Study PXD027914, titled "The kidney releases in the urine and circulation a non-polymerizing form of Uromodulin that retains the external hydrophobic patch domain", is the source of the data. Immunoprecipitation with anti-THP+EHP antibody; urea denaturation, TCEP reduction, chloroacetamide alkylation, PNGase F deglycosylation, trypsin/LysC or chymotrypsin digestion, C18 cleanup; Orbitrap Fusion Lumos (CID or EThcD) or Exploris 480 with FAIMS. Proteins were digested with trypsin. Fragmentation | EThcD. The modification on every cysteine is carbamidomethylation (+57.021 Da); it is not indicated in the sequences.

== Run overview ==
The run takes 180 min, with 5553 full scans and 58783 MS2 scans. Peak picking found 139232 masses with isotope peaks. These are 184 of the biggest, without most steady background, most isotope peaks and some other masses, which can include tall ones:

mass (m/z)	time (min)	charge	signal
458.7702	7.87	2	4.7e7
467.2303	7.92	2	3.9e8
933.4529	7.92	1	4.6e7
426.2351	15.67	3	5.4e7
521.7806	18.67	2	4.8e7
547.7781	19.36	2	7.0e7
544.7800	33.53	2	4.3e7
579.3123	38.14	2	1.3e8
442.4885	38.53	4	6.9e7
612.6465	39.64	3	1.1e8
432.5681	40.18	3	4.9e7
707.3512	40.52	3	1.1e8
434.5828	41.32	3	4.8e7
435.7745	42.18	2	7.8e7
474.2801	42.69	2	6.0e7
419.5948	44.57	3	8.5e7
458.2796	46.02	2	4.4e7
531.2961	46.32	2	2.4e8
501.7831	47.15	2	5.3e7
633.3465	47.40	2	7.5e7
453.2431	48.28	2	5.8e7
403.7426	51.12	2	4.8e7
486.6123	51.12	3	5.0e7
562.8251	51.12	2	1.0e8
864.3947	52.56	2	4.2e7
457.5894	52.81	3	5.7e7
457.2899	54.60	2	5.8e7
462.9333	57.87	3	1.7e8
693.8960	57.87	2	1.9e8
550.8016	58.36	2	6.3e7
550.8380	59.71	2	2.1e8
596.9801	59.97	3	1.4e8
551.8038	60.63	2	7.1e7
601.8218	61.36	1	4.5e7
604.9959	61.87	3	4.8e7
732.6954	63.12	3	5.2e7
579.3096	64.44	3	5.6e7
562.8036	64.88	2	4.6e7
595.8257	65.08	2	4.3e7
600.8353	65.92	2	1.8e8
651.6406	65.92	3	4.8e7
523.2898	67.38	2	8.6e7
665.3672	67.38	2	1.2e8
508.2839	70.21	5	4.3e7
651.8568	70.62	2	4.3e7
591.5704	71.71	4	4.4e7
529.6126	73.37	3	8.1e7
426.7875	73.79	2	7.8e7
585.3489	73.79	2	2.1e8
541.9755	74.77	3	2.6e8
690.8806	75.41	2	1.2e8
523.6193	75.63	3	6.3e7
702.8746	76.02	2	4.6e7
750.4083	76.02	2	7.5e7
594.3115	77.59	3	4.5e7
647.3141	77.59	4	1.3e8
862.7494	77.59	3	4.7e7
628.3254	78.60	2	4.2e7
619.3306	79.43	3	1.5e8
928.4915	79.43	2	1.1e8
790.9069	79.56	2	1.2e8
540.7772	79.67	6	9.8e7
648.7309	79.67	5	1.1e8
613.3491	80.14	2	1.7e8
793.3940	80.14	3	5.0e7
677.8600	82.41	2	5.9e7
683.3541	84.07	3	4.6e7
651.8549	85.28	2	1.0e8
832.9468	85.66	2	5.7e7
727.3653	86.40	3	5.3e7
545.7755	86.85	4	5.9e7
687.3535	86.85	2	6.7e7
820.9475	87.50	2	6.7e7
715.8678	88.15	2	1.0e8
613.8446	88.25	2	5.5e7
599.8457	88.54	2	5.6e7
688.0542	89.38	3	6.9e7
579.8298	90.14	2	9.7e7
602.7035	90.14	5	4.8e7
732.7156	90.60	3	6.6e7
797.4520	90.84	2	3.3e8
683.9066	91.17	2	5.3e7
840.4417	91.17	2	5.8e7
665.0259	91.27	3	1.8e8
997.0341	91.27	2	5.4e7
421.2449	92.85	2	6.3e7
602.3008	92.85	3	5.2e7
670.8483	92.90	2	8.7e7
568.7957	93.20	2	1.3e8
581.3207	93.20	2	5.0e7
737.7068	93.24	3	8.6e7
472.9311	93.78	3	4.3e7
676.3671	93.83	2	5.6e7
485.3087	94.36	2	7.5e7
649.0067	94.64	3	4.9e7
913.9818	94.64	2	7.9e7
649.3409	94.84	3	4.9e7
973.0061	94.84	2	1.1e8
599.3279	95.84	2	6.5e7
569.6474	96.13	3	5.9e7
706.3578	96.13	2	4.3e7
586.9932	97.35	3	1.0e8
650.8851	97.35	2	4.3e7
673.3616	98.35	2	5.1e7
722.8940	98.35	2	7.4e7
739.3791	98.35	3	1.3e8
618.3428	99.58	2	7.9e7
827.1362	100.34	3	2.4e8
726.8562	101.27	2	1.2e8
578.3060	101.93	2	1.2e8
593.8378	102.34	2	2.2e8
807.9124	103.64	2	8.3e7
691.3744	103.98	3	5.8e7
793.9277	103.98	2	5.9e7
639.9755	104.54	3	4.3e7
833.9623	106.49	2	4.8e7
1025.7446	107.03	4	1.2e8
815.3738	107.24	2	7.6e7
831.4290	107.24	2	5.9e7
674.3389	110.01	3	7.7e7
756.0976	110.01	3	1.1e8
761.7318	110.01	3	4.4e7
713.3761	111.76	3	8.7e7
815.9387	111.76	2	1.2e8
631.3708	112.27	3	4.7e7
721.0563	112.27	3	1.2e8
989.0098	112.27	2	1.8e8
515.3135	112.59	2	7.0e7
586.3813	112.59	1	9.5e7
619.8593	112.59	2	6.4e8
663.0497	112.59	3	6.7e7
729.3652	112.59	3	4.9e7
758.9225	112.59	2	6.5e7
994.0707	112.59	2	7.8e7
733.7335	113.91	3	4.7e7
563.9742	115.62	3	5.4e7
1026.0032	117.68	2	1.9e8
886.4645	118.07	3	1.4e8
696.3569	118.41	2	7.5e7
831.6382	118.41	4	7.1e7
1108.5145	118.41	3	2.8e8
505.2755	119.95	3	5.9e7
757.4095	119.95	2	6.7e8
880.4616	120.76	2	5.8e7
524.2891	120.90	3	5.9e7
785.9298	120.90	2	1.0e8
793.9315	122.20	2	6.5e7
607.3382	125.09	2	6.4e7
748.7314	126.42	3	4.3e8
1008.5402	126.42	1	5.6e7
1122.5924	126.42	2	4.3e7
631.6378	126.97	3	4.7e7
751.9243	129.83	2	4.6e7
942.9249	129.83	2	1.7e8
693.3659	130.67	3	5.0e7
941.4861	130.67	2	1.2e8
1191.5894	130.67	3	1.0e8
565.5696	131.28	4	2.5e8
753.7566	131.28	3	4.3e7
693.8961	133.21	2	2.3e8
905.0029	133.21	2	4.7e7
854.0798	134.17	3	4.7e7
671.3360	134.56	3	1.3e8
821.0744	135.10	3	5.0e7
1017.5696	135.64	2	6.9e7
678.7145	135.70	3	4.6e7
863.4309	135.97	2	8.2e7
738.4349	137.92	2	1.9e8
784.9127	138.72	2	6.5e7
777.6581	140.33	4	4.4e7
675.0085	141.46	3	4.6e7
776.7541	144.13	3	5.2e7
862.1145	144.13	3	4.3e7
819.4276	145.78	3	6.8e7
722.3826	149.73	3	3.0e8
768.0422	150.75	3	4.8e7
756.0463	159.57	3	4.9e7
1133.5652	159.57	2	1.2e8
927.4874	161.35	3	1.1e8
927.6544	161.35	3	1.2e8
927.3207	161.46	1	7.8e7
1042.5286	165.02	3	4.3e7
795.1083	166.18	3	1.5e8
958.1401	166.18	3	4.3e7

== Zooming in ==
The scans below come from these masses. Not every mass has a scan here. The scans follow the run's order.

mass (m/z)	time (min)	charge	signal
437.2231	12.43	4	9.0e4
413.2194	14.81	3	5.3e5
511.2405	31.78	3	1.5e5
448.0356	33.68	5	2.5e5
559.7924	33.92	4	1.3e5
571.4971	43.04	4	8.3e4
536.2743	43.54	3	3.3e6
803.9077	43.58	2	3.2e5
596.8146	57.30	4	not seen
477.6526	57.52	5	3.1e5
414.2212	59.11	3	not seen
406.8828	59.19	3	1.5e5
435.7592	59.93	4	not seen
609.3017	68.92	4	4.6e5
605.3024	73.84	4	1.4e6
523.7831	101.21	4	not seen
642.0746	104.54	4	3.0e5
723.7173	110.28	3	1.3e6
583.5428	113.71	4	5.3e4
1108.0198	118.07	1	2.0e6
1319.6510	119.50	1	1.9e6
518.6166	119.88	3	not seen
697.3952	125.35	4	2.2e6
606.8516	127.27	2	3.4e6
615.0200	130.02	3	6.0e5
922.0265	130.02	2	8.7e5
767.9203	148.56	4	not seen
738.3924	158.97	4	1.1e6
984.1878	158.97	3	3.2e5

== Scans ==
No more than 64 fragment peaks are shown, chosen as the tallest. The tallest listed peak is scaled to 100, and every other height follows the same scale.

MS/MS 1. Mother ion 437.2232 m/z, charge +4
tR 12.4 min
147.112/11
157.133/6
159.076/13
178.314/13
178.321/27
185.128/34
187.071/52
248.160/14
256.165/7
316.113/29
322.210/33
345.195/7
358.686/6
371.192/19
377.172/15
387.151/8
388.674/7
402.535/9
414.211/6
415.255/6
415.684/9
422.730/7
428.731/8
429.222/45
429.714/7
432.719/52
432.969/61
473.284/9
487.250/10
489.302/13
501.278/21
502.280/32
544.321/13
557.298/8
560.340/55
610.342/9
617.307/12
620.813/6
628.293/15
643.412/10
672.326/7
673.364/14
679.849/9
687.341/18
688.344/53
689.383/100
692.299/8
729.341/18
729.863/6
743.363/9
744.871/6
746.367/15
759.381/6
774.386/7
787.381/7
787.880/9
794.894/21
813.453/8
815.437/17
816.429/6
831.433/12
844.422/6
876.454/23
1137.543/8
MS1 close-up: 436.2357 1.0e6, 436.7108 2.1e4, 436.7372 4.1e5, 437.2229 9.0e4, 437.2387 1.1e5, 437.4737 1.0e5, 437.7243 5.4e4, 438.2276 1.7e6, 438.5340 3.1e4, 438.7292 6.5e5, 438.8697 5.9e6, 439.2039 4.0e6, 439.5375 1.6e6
Proposed sequence: RDIHAHPELGNTETR
Assignment confidence: 75%
Close rivals: RDLHAHPELGNTETR (25%)
The I/L forms fit the peaks equally well.
Interpreted peaks, assuming the first: 422.730 (c7^2+); 432.719 (precursor-18^4+); 432.969 (precursor-17^4+); 487.250 (c8^2+); 610.342 (c5); 620.813 (b11^2+); 672.326 (y12-18^2+); 679.849 (c12^2+); 729.863 (z13^2+); 774.386 (z7); 787.381 (z14^2+); 787.880 (z14^2+ M+1); 794.894 (c14^2+); 1137.543 (z10)
Another precursor seems to contribute: LAADPGATR (2+), giving 185.128 (b2); 256.165 (b3); 371.192 (b4); 501.278 (y5); 687.341 (y7)

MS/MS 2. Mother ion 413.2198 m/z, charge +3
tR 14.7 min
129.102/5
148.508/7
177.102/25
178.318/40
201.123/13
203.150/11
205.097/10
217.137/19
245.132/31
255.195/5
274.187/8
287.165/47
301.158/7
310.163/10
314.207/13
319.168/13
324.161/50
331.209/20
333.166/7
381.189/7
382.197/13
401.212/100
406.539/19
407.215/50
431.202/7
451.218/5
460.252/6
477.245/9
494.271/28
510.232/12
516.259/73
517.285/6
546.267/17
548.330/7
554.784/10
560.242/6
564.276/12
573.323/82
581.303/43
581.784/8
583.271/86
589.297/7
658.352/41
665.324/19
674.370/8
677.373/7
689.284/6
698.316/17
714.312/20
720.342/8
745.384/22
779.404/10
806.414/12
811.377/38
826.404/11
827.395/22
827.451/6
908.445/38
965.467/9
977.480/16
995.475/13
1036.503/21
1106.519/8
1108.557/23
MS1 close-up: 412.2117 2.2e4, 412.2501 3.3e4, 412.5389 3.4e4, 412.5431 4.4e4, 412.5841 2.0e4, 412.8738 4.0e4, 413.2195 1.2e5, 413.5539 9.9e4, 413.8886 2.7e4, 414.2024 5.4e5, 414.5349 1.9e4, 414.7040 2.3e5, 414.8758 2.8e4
Proposed sequence: KGAGYSTPESLK
Assignment confidence: 99%
Interpreted peaks: 129.102 (y1-18); 201.123 (internal SL); 203.150 (c2); 274.187 (c3); 287.165 (y5^2+); 324.161 (b7-18^2+); 331.209 (c4); 333.166 (b7^2+); 407.215 (precursor-18^3+); 460.252 (z4); 477.245 (b5); 494.271 (c5); 546.267 (b11^2+); 554.784 (c11^2+); 564.276 (b6); 573.323 (y5); 581.303 (c6); 658.352 (z6); 665.324 (b7); 674.370 (y6); 745.384 (z7); 779.404 (c8); 908.445 (c9); 965.467 (z9); 995.475 (c10); 1036.503 (z10); 1108.557 (c11)

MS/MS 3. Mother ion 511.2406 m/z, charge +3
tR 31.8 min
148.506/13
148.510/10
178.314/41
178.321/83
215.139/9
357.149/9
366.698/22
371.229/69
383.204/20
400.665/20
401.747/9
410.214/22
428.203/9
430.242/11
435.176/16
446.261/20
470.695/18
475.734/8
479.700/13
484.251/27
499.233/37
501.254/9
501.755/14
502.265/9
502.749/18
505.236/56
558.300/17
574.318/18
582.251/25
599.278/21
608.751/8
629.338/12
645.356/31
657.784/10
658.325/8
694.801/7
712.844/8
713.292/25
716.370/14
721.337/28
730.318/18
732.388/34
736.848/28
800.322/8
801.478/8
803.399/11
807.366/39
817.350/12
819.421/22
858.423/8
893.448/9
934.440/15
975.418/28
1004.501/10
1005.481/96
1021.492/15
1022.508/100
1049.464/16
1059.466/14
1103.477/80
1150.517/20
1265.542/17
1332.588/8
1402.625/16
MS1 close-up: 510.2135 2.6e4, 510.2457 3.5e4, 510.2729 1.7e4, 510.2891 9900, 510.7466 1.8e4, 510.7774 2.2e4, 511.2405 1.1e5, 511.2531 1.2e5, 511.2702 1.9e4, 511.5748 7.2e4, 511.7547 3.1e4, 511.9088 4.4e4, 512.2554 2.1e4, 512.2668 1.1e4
Proposed sequence: HIDTDMSSAQEVAK
Assignment confidence: 99%
Interpreted peaks: 357.149 (b6^2+); 366.698 (y7^2+); 383.204 (c3); 400.665 (b7^2+); 410.214 (y8^2+); 430.242 (z4); 435.176 (b8-18^2+); 446.261 (y4); 470.695 (b9-18^2+); 475.734 (y9^2+); 479.700 (b9^2+); 484.251 (c4); 505.236 (precursor-18^3+); 558.300 (z5); 574.318 (y5); 582.251 (b5); 599.278 (c5); 629.338 (z6); 645.356 (y6); 657.784 (b12^2+); 713.292 (b6); 716.370 (z7); 730.318 (c6); 732.388 (y7); 800.322 (b7); 803.399 (z8); 817.350 (c7); 819.421 (y8); 934.440 (z9); 975.418 (c9); 1049.464 (z10); 1103.477 (c10); 1150.517 (z11); 1265.542 (z12); 1402.625 (c13)

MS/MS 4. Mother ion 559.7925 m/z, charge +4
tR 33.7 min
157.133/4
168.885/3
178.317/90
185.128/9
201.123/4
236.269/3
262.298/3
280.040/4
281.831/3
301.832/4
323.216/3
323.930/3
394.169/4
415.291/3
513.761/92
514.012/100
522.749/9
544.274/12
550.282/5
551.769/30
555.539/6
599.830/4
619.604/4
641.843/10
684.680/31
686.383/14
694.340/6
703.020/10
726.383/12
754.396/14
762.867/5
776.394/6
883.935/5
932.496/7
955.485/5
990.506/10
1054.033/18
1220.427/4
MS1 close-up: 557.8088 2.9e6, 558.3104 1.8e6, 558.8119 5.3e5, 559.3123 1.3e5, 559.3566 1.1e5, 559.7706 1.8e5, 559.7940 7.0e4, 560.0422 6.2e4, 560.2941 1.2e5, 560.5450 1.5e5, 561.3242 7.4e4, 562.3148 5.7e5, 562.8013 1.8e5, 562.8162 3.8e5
Proposed sequence: LAPATSQDPGTGHHHLLIDQK
Assignment confidence: 90%
Interpreted peaks: 157.133 (a2); 185.128 (b2); 513.761 (y19^4+); 514.012 (y19^4+ M+1); 555.539 (precursor-17^4+); 641.843 (z11^2+); 684.680 (y19^3+); 686.383 (c7); 694.340 (c14^2+); 703.020 (c20^3+); 762.867 (c15^2+); 776.394 (z14^2+); 883.935 (z16^2+); 932.496 (c18^2+); 955.485 (c10); 1054.033 (c20^2+)

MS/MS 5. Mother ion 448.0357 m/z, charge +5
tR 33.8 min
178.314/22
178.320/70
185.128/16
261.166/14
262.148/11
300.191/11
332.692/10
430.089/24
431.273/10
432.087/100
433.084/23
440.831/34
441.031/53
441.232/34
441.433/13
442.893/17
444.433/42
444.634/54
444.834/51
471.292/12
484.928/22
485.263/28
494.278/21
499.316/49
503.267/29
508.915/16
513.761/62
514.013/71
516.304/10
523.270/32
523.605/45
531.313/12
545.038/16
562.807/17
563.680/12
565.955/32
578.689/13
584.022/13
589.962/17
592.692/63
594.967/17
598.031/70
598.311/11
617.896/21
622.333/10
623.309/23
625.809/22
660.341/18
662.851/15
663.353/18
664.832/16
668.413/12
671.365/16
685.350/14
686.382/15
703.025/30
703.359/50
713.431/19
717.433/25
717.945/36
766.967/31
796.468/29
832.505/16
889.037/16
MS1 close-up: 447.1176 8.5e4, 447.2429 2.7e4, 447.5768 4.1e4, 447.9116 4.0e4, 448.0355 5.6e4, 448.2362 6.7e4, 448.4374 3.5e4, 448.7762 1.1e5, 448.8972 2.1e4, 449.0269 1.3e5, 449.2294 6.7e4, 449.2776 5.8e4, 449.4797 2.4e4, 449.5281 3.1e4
Same neutral mass as scan 4, in a different charge state and at about the same time. Shared peaks include that scan's b2, c7 and c20^3+.
Proposed sequence: LAPATSQDPGTGHHHLLIDQK
Assignment confidence: 99%
Interpreted peaks: 185.128 (b2); 444.433 (precursor-18^5+); 444.634 (precursor-17^5+); 444.834 (precursor-17^5+ M+1); 471.292 (c5); 484.928 (y13^3+); 485.263 (y13^3+ M+1); 494.278 (z8^2+); 508.915 (c15^3+); 523.270 (y14^3+); 523.605 (y14^3+ M+1); 562.807 (z9^2+); 565.955 (y15^3+); 594.967 (y16^3+); 623.309 (z17^3+); 625.809 (c13^2+); 660.341 (c19^3+); 686.382 (c7); 703.025 (c20^3+); 703.359 (c20^3+ M+1); 713.431 (z6)

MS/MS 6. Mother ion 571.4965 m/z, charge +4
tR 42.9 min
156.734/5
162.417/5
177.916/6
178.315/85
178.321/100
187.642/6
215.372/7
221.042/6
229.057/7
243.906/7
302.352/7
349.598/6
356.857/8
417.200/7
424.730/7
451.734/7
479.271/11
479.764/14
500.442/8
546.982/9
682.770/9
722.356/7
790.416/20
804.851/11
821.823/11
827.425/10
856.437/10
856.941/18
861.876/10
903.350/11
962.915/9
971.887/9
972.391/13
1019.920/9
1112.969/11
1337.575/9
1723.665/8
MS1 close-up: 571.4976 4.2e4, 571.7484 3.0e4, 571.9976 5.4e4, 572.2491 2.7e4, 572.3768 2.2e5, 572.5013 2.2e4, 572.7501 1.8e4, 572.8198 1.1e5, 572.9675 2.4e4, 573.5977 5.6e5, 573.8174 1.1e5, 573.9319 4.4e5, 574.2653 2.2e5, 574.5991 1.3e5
Proposed sequence: VPAGHYFMMGDNRDNSNDSR
Assignment confidence: 90%
Interpreted peaks: 479.271 (c5); 682.770 (z12^2+); 804.851 (c14^2+); 821.823 (z14^2+); 861.876 (c15^2+); 903.350 (z15^2+); 971.887 (z16^2+); 972.391 (z16^2+ M+1); 1019.920 (c18^2+); 1337.575 (c12)

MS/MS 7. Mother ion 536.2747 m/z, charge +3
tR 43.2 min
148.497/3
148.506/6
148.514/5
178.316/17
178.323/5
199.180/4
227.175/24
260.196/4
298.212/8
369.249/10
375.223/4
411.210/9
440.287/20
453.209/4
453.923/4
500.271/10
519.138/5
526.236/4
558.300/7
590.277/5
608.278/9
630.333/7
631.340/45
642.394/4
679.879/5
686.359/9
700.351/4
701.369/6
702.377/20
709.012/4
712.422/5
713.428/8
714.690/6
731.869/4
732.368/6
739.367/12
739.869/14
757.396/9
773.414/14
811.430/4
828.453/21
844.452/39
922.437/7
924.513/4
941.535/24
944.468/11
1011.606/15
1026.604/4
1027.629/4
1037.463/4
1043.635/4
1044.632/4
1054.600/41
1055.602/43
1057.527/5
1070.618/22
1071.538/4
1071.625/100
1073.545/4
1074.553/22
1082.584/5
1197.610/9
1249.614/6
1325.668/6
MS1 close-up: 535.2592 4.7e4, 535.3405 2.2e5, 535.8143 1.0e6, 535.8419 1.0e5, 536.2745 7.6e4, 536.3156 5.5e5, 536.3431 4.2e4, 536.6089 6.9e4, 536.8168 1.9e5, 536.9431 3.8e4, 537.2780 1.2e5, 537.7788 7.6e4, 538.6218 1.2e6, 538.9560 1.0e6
Proposed sequence: AGHQDVPAEDVIVEK
Assignment confidence: 90%
Interpreted peaks: 375.223 (y3); 411.210 (c4); 453.209 (b9^2+); 500.271 (y9^2+); 526.236 (c5); 608.278 (b6); 731.869 (z13^2+); 732.368 (z13^2+ M+1); 739.367 (c14^2+); 739.869 (c14^2+ M+1); 922.437 (c9); 1037.463 (c10); 1082.584 (z10); 1197.610 (z11); 1249.614 (c12); 1325.668 (z12)
Another precursor seems to contribute: LLAAAGAQDLK (2+), giving 227.175 (b2); 260.196 (y2); 298.212 (b3); 369.249 (b4); 440.287 (b5); 631.340 (y6); 702.377 (y7); 773.414 (y8); 811.430 (b9); 844.452 (y9); 924.513 (b10)

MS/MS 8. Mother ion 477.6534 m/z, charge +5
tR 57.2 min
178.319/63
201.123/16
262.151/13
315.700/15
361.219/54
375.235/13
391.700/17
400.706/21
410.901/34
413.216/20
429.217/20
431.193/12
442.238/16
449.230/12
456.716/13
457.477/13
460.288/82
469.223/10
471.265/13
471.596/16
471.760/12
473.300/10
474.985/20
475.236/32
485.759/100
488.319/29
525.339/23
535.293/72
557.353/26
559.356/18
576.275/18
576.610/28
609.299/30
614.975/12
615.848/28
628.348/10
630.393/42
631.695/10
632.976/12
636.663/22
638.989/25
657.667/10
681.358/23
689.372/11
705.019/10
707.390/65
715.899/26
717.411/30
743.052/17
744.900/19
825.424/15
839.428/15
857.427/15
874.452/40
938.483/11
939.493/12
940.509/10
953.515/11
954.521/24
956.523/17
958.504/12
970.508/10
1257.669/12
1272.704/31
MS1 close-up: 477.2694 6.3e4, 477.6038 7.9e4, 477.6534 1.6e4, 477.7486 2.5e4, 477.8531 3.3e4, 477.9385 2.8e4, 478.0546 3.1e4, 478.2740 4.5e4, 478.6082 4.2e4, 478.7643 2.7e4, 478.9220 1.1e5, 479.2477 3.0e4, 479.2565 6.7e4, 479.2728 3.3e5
Proposed sequence: VRVDGHTDASGKEPYNVALSLR
Assignment confidence: 90%
Interpreted peaks: 375.235 (y3); 449.230 (c8^2+); 488.319 (y4); 559.356 (y5); 576.275 (b16^3+); 576.610 (b16^3+ M+1); 609.299 (b17^3+); 614.975 (c17^3+); 632.976 (b18^3+); 638.989 (y18^3+); 705.019 (z20^3+); 743.052 (c21^3+); 744.900 (z14^2+); 1272.704 (y11-17)

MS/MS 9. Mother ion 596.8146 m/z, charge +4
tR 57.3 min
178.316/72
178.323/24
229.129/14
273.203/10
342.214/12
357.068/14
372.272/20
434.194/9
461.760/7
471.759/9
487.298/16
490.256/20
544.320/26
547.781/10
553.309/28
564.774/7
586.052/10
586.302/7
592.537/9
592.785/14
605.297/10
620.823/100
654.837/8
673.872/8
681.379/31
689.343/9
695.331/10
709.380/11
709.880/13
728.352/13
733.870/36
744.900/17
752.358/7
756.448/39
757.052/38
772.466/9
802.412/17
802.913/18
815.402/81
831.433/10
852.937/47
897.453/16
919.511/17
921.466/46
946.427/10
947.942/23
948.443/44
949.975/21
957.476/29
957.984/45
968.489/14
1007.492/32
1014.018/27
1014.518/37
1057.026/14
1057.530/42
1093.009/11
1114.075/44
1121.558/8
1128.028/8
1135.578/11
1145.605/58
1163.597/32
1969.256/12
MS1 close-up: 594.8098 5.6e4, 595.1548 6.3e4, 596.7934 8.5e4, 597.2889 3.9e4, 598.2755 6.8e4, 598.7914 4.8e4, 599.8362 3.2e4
Proposed sequence: VRVDGHTDASGKEPYNVALSLR
Assignment confidence: 99%
Interpreted peaks: 273.203 (c2); 372.272 (c3); 487.298 (c4); 544.320 (c5); 620.823 (c12^2+); 673.872 (y12^2+); 681.379 (c6); 709.380 (z13^2+); 709.880 (z13^2+ M+1); 733.870 (c14^2+); 744.900 (z14^2+); 756.448 (z7); 757.052 (z21^3+); 772.466 (y7); 802.412 (z15^2+); 802.913 (z15^2+ M+1); 815.402 (c15^2+); 852.937 (z16^2+); 897.453 (c8); 919.511 (z8); 921.466 (z17^2+); 949.975 (z18^2+); 957.476 (c18^2+); 957.984 (y18^2+); 968.489 (c9); 1007.492 (z19^2+); 1014.018 (c19^2+); 1014.518 (c19^2+ M+1); 1057.026 (z20^2+); 1057.530 (c20^2+); 1114.075 (c21^2+); 1145.605 (z10)

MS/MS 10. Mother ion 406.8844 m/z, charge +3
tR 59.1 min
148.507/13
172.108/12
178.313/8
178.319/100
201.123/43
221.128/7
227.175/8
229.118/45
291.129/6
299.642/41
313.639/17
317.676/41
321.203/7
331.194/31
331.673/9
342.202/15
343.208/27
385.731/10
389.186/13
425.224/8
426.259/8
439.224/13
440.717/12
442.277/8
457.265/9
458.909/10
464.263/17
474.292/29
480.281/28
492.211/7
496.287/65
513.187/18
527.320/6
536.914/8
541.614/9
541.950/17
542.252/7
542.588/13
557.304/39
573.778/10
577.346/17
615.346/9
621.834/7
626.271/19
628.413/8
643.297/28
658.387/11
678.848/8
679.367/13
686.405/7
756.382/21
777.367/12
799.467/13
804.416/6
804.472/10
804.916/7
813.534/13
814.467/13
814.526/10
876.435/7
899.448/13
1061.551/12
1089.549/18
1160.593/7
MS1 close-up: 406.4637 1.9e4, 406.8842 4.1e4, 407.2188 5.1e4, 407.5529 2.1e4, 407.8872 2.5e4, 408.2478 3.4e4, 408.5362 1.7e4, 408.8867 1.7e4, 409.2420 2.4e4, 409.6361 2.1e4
Proposed sequence: FRNPFDVPAR
Assignment confidence: 65%
Interpreted peaks: 172.108 (y3^2+); 321.203 (c2); 331.673 (b5^2+); 343.208 (y3); 389.186 (b6^2+); 426.259 (z4); 442.277 (y4); 557.304 (y5); 679.367 (c5); 777.367 (b6); 876.435 (b7); 899.448 (z8); 1061.551 (c9)

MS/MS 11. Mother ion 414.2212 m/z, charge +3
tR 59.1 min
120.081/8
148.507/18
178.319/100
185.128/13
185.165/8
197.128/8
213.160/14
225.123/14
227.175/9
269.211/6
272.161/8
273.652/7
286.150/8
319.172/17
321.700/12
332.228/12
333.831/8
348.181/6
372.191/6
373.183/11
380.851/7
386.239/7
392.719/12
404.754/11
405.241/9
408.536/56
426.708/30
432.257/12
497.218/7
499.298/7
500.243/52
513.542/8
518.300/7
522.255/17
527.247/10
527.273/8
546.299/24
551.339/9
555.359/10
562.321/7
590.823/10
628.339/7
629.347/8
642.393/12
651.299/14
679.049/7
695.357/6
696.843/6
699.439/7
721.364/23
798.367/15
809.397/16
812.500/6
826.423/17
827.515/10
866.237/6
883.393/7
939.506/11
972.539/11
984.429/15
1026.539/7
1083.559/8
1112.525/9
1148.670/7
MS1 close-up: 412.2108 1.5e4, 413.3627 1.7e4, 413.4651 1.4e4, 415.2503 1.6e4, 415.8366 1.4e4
Proposed sequence: DHLMVVNLSGR
Assignment confidence: 99%
Interpreted peaks: 273.652 (y5^2+); 319.172 (y3); 348.181 (b6^2+); 432.257 (y4); 497.218 (b4); 546.299 (y5); 628.339 (y6-17); 629.347 (z6); 695.357 (b6); 809.397 (b7); 826.423 (c7); 939.506 (c8); 972.539 (z9); 1026.539 (c9); 1083.559 (c10)

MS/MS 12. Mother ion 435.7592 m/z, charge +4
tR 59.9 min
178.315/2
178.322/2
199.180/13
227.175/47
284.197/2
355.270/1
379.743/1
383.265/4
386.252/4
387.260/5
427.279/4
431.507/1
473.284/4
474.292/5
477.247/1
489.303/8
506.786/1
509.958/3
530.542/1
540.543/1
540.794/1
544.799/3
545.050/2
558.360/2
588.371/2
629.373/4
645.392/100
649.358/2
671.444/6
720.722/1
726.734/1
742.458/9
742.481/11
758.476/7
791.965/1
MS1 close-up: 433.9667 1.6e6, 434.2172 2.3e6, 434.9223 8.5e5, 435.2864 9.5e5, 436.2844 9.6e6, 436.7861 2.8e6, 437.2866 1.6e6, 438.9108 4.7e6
Proposed sequence: VLTLRENLAALKGDAR
Assignment confidence: 90%
Interpreted peaks: 431.507 (precursor-17^4+); 506.786 (z10^2+); 509.958 (y14^3+); 649.358 (z12^2+); 791.965 (c15^2+)

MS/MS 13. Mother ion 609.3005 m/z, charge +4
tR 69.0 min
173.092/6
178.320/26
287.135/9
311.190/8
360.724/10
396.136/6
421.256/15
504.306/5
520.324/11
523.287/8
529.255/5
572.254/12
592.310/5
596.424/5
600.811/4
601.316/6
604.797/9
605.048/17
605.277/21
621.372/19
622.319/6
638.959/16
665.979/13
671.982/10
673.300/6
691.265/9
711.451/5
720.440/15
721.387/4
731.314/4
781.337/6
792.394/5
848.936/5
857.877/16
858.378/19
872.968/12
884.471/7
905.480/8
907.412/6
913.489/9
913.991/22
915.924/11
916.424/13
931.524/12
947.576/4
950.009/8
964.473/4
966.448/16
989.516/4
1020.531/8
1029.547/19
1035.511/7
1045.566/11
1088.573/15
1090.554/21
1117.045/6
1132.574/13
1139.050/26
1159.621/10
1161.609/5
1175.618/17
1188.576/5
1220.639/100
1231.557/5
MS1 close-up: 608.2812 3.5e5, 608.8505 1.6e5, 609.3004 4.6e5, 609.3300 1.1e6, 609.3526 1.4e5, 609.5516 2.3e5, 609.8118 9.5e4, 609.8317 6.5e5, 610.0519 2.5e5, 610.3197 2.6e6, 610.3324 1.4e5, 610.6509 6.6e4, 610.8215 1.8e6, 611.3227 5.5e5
Proposed sequence: M[+15.9949]CATGHRPICQDTGIVTVFVR
Assignment confidence: 99%
Interpreted peaks: 311.190 (y5^2+); 360.724 (y6^2+); 396.136 (c3); 421.256 (y3); 504.306 (z4); 520.324 (y4); 529.255 (c9^2+); 572.254 (b15^3+); 604.797 (precursor-18^4+); 605.048 (precursor-17^4+); 605.277 (b16^3+); 621.372 (y5); 638.959 (b17^3+); 671.982 (b18^3+); 673.300 (c11^2+); 691.265 (c6); 720.440 (y6); 781.337 (c13^2+); 857.877 (b15^2+); 858.378 (b15^2+ M+1); 872.968 (z15^2+); 907.412 (b16^2+); 915.924 (c16^2+); 916.424 (c16^2+ M+1); 966.448 (c17^2+); 1020.531 (z18^2+); 1139.050 (c20^2+)

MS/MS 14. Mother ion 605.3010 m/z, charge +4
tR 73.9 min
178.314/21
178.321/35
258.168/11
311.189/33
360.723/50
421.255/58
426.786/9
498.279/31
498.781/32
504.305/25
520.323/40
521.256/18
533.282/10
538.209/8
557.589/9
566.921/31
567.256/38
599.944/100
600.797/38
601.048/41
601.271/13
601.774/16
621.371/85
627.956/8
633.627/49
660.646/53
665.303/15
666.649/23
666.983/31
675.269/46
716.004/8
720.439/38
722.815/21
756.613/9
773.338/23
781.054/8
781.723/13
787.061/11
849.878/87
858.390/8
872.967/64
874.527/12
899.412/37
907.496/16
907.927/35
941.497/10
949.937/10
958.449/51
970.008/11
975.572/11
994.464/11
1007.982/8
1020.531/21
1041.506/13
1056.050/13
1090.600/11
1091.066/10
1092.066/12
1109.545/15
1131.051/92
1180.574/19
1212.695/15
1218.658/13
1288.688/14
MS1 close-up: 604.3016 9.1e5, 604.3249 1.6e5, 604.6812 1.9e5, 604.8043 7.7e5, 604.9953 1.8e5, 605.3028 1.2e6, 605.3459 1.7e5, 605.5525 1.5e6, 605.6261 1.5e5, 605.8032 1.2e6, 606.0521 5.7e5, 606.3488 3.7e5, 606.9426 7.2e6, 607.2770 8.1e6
Against scan 13, the neutral mass is about 16.00 Da lighter. Shared peaks include scan 13's y4, y5, y5^2+, y6, y6^2+, z4, z15^2+ and z18^2+. Moved by the same mass, divided by the ion's charge: scan 13's b15^2+ to 849.878, b15^3+ to 566.921, b16^2+ to 899.412, b16^3+ to 599.944, b17^3+ to 633.627.
Proposed sequence: MCATGHRPICQDTGIVTVFVR
Assignment confidence: 99%
Interpreted peaks: 258.168 (z2); 311.189 (y5^2+); 360.723 (y6^2+); 421.255 (y3); 504.305 (z4); 520.323 (y4); 521.256 (c9^2+); 538.209 (c5); 566.921 (b15^3+); 567.256 (b15^3+ M+1); 599.944 (b16^3+); 600.797 (precursor-18^4+); 601.048 (precursor-17^4+); 601.271 (c10^2+); 601.774 (c10^2+ M+1); 621.371 (y5); 633.627 (b17^3+); 665.303 (c11^2+); 666.649 (b18^3+); 666.983 (b18^3+ M+1); 675.269 (c6); 720.439 (y6); 722.815 (c12^2+); 773.338 (c13^2+); 849.878 (b15^2+); 858.390 (c15^2+); 872.967 (z15^2+); 874.527 (z8); 899.412 (b16^2+); 907.927 (c16^2+); 941.497 (z16^2+); 949.937 (b17^2+); 958.449 (c17^2+); 970.008 (z17^2+); 975.572 (z9); 1007.982 (c18^2+); 1020.531 (z18^2+); 1041.506 (c9); 1056.050 (z19^2+); 1090.600 (z10); 1131.051 (c20^2+); 1218.658 (z11)

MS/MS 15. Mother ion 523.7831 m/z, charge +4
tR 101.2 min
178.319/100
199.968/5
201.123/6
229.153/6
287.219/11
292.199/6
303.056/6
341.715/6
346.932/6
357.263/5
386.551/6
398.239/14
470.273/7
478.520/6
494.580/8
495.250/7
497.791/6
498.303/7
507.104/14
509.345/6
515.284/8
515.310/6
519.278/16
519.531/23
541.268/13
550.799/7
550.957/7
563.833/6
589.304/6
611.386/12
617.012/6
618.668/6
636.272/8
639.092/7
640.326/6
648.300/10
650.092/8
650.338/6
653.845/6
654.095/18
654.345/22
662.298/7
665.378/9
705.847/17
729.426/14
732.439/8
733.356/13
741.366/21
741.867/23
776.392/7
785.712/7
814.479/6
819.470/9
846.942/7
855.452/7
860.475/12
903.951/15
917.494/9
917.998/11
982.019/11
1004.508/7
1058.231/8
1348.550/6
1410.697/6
Proposed sequence: IRDLIADTIPGFKDFNEK
Assignment confidence: 99%
Interpreted peaks: 287.219 (c2); 341.715 (b6^2+); 494.580 (y13^3+); 498.303 (b4); 541.268 (y9^2+); 611.386 (b5); 636.272 (z5); 640.326 (z11^2+); 665.378 (c12^2+); 705.847 (y12^2+); 729.426 (c13^2+); 733.356 (z13^2+); 741.366 (y13^2+); 741.867 (y13^2+ M+1); 814.479 (c7); 860.475 (c15^2+); 903.951 (z16^2+); 917.494 (c16^2+); 917.998 (c16^2+ M+1); 982.019 (c17^2+); 1410.697 (y12)

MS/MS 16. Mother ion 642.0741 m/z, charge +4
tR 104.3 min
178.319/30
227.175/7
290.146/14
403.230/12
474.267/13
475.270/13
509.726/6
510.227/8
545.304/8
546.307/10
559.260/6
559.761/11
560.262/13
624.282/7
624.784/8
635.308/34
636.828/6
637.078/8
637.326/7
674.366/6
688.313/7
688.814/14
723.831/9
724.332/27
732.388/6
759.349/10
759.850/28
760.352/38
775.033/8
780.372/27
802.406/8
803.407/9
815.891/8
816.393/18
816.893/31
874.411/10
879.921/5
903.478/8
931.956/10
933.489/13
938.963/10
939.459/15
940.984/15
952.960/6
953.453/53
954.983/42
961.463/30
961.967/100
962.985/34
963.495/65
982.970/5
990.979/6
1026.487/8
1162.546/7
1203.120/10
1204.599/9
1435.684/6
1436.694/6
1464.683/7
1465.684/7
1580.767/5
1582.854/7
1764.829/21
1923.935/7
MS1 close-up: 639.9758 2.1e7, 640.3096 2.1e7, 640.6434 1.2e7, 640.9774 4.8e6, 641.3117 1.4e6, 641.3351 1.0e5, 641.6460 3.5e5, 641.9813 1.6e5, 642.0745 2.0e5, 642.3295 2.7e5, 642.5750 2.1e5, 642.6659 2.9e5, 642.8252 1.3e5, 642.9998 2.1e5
Proposed sequence: LIAAESFAGQDVLIHDPAEFEHR
Assignment confidence: 90%
Interpreted peaks: 227.175 (b2); 732.388 (b7); 775.033 (z21^3+); 780.372 (y21^3+); 803.407 (c22^3+); 933.489 (c18^2+); 982.970 (z17^2+); 990.979 (y17^2+); 1026.487 (z18^2+); 1204.599 (c22^2+); 1582.854 (c15)

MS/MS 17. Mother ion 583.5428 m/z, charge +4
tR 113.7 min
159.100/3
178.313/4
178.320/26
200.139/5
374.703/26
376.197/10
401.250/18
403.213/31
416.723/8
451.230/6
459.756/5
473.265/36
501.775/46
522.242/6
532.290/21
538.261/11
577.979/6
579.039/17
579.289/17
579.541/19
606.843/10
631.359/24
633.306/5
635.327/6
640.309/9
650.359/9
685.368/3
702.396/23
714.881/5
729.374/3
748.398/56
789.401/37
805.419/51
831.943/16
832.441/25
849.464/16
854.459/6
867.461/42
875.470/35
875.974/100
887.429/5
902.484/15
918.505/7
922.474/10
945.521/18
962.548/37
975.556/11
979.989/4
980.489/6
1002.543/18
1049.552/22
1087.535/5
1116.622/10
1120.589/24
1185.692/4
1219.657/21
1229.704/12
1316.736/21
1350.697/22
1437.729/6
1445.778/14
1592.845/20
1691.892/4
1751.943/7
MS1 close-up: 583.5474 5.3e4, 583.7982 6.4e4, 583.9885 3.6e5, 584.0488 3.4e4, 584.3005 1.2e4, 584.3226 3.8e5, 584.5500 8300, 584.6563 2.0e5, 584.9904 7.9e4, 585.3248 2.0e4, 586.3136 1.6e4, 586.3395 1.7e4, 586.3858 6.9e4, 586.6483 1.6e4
Proposed sequence: EALVEYLSAHLDKLDEDSQR
Assignment confidence: 90%
Interpreted peaks: 159.100 (z1); 579.039 (precursor-18^4+); 579.289 (precursor-17^4+); 579.541 (precursor-17^4+ M+1); 640.309 (y16^3+); 887.429 (z15^2+); 979.989 (c17^2+); 980.489 (c17^2+ M+1); 1087.535 (c19^2+)
Another precursor seems to contribute: AKPSMVAFIGPLSEFR (3+), giving 200.139 (b2); 451.230 (y3); 538.261 (y4); 685.368 (b7); 748.398 (y6); 805.419 (y7); 832.441 (b8); 918.505 (y8); 945.521 (b9); 1002.543 (b10)

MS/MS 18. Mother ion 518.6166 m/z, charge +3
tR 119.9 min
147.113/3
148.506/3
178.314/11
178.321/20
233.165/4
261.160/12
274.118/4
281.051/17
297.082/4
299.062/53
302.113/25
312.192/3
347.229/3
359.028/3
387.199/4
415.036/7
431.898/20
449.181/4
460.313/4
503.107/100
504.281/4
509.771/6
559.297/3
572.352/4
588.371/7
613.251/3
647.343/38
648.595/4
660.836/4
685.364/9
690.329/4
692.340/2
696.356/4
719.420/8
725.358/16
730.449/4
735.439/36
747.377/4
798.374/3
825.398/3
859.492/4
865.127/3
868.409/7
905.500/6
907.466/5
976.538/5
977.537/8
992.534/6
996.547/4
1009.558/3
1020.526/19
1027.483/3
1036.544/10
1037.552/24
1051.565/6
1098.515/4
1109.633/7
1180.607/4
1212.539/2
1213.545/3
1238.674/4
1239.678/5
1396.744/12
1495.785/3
Proposed sequence: FLPELLEHIETGR
Assignment confidence: 99%
Interpreted peaks: 233.165 (a2); 261.160 (b2); 431.898 (y11^3+); 504.281 (c4); 559.297 (z5); 647.343 (y11^2+); 696.356 (z6); 730.449 (c6); 825.398 (z7); 859.492 (c7); 996.547 (c8); 1051.565 (z9); 1109.633 (c9); 1180.607 (z10); 1238.674 (c10); 1239.678 (c10 M+1); 1396.744 (c12)
Another precursor seems to contribute: DWFQLSLK (2+), giving 147.113 (y1); 302.113 (b2); 347.229 (y3); 449.181 (b3); 460.313 (y4); 588.371 (y5); 690.329 (b5); 735.439 (y6)

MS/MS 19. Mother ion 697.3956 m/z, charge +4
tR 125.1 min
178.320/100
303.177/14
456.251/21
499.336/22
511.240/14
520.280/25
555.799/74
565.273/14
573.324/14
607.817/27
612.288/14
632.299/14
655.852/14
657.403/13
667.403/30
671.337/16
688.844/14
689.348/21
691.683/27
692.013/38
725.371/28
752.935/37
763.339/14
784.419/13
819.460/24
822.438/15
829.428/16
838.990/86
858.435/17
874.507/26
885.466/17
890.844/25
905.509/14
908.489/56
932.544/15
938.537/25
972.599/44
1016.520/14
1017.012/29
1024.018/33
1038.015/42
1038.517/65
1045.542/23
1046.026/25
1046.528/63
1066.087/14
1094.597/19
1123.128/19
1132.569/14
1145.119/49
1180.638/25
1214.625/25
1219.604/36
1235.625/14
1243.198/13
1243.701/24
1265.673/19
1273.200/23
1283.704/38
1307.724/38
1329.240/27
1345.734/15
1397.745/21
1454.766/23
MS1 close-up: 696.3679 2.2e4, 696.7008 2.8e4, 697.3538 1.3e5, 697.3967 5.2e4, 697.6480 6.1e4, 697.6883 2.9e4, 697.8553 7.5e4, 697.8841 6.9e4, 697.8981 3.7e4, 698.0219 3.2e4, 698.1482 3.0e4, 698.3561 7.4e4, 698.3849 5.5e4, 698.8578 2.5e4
Proposed sequence: REQIIEAAQAGVNGYVVKPFTALALK
Assignment confidence: 75%
Close rivals: REQIIEAAQAGVNGYVVKPFTAIALK (25%)
The I/L forms fit the peaks equally well.
Interpreted peaks, assuming the first: 303.177 (c2); 456.251 (b8^2+); 499.336 (z5); 520.280 (b9^2+); 555.799 (b10^2+); 657.403 (c5); 667.403 (z12^2+); 752.935 (z14^2+); 822.438 (b7-18); 838.990 (y16^2+); 874.507 (y17^2+); 908.489 (c17^2+); 938.537 (y18^2+); 972.599 (z9); 1066.087 (z21^2+); 1094.597 (c20^2+); 1145.119 (c21^2+); 1180.638 (c22^2+); 1243.198 (z24^2+); 1243.701 (z24^2+ M+1); 1283.704 (c12); 1307.724 (z25^2+); 1329.240 (c25^2+); 1397.745 (c13); 1454.766 (c14)

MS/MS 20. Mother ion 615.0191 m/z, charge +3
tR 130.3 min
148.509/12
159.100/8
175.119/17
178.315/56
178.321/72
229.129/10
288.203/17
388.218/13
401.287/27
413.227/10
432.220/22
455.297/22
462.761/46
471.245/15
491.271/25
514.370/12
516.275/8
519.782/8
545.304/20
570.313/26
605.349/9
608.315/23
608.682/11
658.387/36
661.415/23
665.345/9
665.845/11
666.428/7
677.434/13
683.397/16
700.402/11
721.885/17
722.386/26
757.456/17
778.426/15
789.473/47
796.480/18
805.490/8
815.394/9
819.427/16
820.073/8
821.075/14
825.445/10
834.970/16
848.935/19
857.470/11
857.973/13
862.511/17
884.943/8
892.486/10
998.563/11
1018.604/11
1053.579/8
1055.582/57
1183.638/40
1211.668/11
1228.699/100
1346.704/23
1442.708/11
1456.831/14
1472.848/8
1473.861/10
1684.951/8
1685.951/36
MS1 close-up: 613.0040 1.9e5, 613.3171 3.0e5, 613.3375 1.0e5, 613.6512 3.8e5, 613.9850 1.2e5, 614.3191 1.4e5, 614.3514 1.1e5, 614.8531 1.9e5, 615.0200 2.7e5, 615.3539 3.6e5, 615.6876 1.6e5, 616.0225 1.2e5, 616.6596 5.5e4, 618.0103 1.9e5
Proposed sequence: LAGEQAIAAVGGQYLILR
Assignment confidence: 99%
Interpreted peaks: 159.100 (z1); 175.119 (y1); 288.203 (y2); 388.218 (c4); 401.287 (y3); 514.370 (y4); 516.275 (c5); 661.415 (z5); 677.434 (y5); 700.402 (c7); 789.473 (z6); 805.490 (y6); 825.445 (b9); 857.470 (z17^2+); 857.973 (z17^2+ M+1); 862.511 (y7); 998.563 (c11); 1018.604 (y9); 1055.582 (c12); 1183.638 (c13); 1346.704 (c14); 1456.831 (z14); 1472.848 (y14); 1473.861 (y14 M+1); 1684.951 (c17-1); 1685.951 (c17)

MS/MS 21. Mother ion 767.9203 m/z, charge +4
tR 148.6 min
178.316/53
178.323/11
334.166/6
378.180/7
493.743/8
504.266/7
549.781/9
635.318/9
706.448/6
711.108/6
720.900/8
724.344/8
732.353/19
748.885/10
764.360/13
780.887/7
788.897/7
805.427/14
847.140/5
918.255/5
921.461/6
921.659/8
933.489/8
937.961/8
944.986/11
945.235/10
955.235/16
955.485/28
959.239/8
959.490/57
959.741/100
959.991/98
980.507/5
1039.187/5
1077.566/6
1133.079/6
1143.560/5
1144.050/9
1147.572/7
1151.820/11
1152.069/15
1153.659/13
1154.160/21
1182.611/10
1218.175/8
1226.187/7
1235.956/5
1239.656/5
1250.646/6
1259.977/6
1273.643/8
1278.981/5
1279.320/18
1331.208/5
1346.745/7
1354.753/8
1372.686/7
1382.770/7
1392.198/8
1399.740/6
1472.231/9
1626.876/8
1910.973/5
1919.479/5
Proposed sequence: AAM[+15.9949]AAVSEAGSGVVLLLGHPLDGDVLLAHIR
Assignment confidence: 60%
Interpreted peaks: 378.180 (c4); 635.318 (c7); 706.448 (z6); 764.360 (c8); 933.489 (c29^3+); 1133.079 (c24^2+); 1153.659 (z23^2+); 1154.160 (z23^2+ M+1); 1182.611 (c25^2+); 1218.175 (z24^2+); 1226.187 (y24^2+); 1331.208 (c28^2+); 1346.745 (z27^2+); 1354.753 (y27^2+); 1399.740 (c29^2+)

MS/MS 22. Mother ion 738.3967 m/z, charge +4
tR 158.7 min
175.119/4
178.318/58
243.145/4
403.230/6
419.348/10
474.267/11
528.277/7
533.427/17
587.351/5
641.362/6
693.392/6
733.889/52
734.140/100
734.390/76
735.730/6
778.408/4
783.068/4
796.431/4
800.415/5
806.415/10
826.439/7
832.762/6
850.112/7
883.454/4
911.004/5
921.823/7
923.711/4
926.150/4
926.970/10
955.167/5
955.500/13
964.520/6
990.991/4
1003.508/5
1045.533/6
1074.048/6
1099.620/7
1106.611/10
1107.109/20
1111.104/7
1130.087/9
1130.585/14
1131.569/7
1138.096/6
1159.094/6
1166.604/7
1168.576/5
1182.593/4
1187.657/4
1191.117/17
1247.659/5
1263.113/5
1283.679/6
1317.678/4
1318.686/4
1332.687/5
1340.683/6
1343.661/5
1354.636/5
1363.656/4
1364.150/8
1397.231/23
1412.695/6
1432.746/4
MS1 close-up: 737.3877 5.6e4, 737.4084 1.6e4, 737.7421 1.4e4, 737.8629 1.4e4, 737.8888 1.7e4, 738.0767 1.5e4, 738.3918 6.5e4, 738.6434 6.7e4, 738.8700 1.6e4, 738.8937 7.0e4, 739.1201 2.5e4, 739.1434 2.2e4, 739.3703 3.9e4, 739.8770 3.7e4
Proposed sequence: ATVALYGLGVHSVIDHLGELGTCLADIR
Assignment confidence: 90%
Interpreted peaks: 175.119 (y1); 403.230 (y3); 474.267 (y4); 587.351 (y5); 693.392 (c7); 733.889 (precursor-18^4+); 734.140 (precursor-17^4+); 734.390 (precursor-17^4+ M+1); 826.439 (b24^3+); 850.112 (b25^3+); 883.454 (z16^2+); 911.004 (c18^2+); 926.150 (b27^3+); 926.970 (z17^2+); 955.167 (z27^3+); 955.500 (z27^3+ M+1); 1003.508 (y18^2+); 1099.620 (c11); 1111.104 (c22^2+); 1130.087 (z21^2+); 1130.585 (z21^2+ M+1); 1138.096 (y21^2+); 1166.604 (y22^2+); 1182.593 (b23^2+); 1191.117 (c23^2+); 1247.659 (c24^2+); 1317.678 (y12); 1318.686 (y12 M+1); 1340.683 (c26^2+); 1397.231 (c27^2+)

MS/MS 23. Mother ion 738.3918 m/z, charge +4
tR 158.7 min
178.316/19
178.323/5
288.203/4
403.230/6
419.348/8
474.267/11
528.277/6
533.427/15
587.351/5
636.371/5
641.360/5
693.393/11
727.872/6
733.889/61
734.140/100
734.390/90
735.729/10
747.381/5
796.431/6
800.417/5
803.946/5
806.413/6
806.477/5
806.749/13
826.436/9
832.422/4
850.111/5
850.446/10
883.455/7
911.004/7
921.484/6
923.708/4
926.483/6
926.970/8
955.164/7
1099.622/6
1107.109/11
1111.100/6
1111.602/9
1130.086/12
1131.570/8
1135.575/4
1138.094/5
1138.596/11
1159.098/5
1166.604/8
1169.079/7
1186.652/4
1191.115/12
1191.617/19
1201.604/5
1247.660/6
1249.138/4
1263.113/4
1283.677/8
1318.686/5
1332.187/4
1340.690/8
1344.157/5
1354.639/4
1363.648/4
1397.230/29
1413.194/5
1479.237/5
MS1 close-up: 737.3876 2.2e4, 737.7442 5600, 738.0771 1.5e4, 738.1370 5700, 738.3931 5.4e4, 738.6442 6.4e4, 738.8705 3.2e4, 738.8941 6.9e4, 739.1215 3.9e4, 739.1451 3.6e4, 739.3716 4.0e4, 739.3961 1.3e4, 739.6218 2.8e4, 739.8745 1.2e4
The same precursor as scan 22 and at about the same time. Recurring here: scan 22's y4, y5, y21^2+, y22^2+, z16^2+, z17^2+, z21^2+ and z27^3+.
Proposed sequence: ATVALYGLGVHSVIDHLGELGTCLADIR
Assignment confidence: 99%
Interpreted peaks: 288.203 (y2); 403.230 (y3); 474.267 (y4); 587.351 (y5); 636.371 (c6); 693.393 (c7); 727.872 (y13^2+); 733.889 (precursor-18^4+); 734.140 (precursor-17^4+); 734.390 (precursor-17^4+ M+1); 747.381 (y6); 806.477 (c8); 826.436 (b24^3+); 850.111 (b25^3+); 850.446 (b25^3+ M+1); 883.455 (z16^2+); 911.004 (c18^2+); 921.484 (z26^3+); 926.970 (z17^2+); 955.164 (z27^3+); 1099.622 (c11); 1111.100 (c22^2+); 1111.602 (c22^2+ M+1); 1130.086 (z21^2+); 1138.094 (y21^2+); 1138.596 (y21^2+ M+1); 1166.604 (y22^2+); 1186.652 (c12); 1191.115 (c23^2+); 1191.617 (c23^2+ M+1); 1247.660 (c24^2+); 1332.187 (b26^2+); 1340.690 (c26^2+); 1397.230 (c27^2+)

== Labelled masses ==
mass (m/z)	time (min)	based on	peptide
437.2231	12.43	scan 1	RDIHAHPELGNTETR (I or L uncertain)
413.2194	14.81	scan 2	KGAGYSTPESLK
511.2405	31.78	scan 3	HIDTDMSSAQEVAK
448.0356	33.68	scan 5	LAPATSQDPGTGHHHLLIDQK
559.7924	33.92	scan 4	LAPATSQDPGTGHHHLLIDQK
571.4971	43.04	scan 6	VPAGHYFMMGDNRDNSNDSR
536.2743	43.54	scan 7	AGHQDVPAEDVIVEK
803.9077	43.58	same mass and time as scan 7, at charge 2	AGHQDVPAEDVIVEK
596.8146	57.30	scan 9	VRVDGHTDASGKEPYNVALSLR
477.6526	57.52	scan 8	VRVDGHTDASGKEPYNVALSLR
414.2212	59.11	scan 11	DHLMVVNLSGR
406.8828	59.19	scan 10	FRNPFDVPAR (uncertain)
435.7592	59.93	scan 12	VLTLRENLAALKGDAR
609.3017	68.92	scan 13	M[+15.9949]CATGHRPICQDTGIVTVFVR
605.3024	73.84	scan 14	MCATGHRPICQDTGIVTVFVR
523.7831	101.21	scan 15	IRDLIADTIPGFKDFNEK
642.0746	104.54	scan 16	LIAAESFAGQDVLIHDPAEFEHR
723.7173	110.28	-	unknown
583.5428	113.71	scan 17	EALVEYLSAHLDKLDEDSQR
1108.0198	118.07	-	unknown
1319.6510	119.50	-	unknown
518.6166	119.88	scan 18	FLPELLEHIETGR
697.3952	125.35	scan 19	REQIIEAAQAGVNGYVVKPFTALALK (I or L uncertain)
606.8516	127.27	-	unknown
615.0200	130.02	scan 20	LAGEQAIAAVGGQYLILR
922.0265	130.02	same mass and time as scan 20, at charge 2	LAGEQAIAAVGGQYLILR
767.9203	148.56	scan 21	AAM[+15.9949]AAVSEAGSGVVLLLGHPLDGDVLLAHIR (uncertain)
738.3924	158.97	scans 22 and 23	ATVALYGLGVHSVIDHLGELGTCLADIR
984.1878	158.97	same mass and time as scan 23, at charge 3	ATVALYGLGVHSVIDHLGELGTCLADIR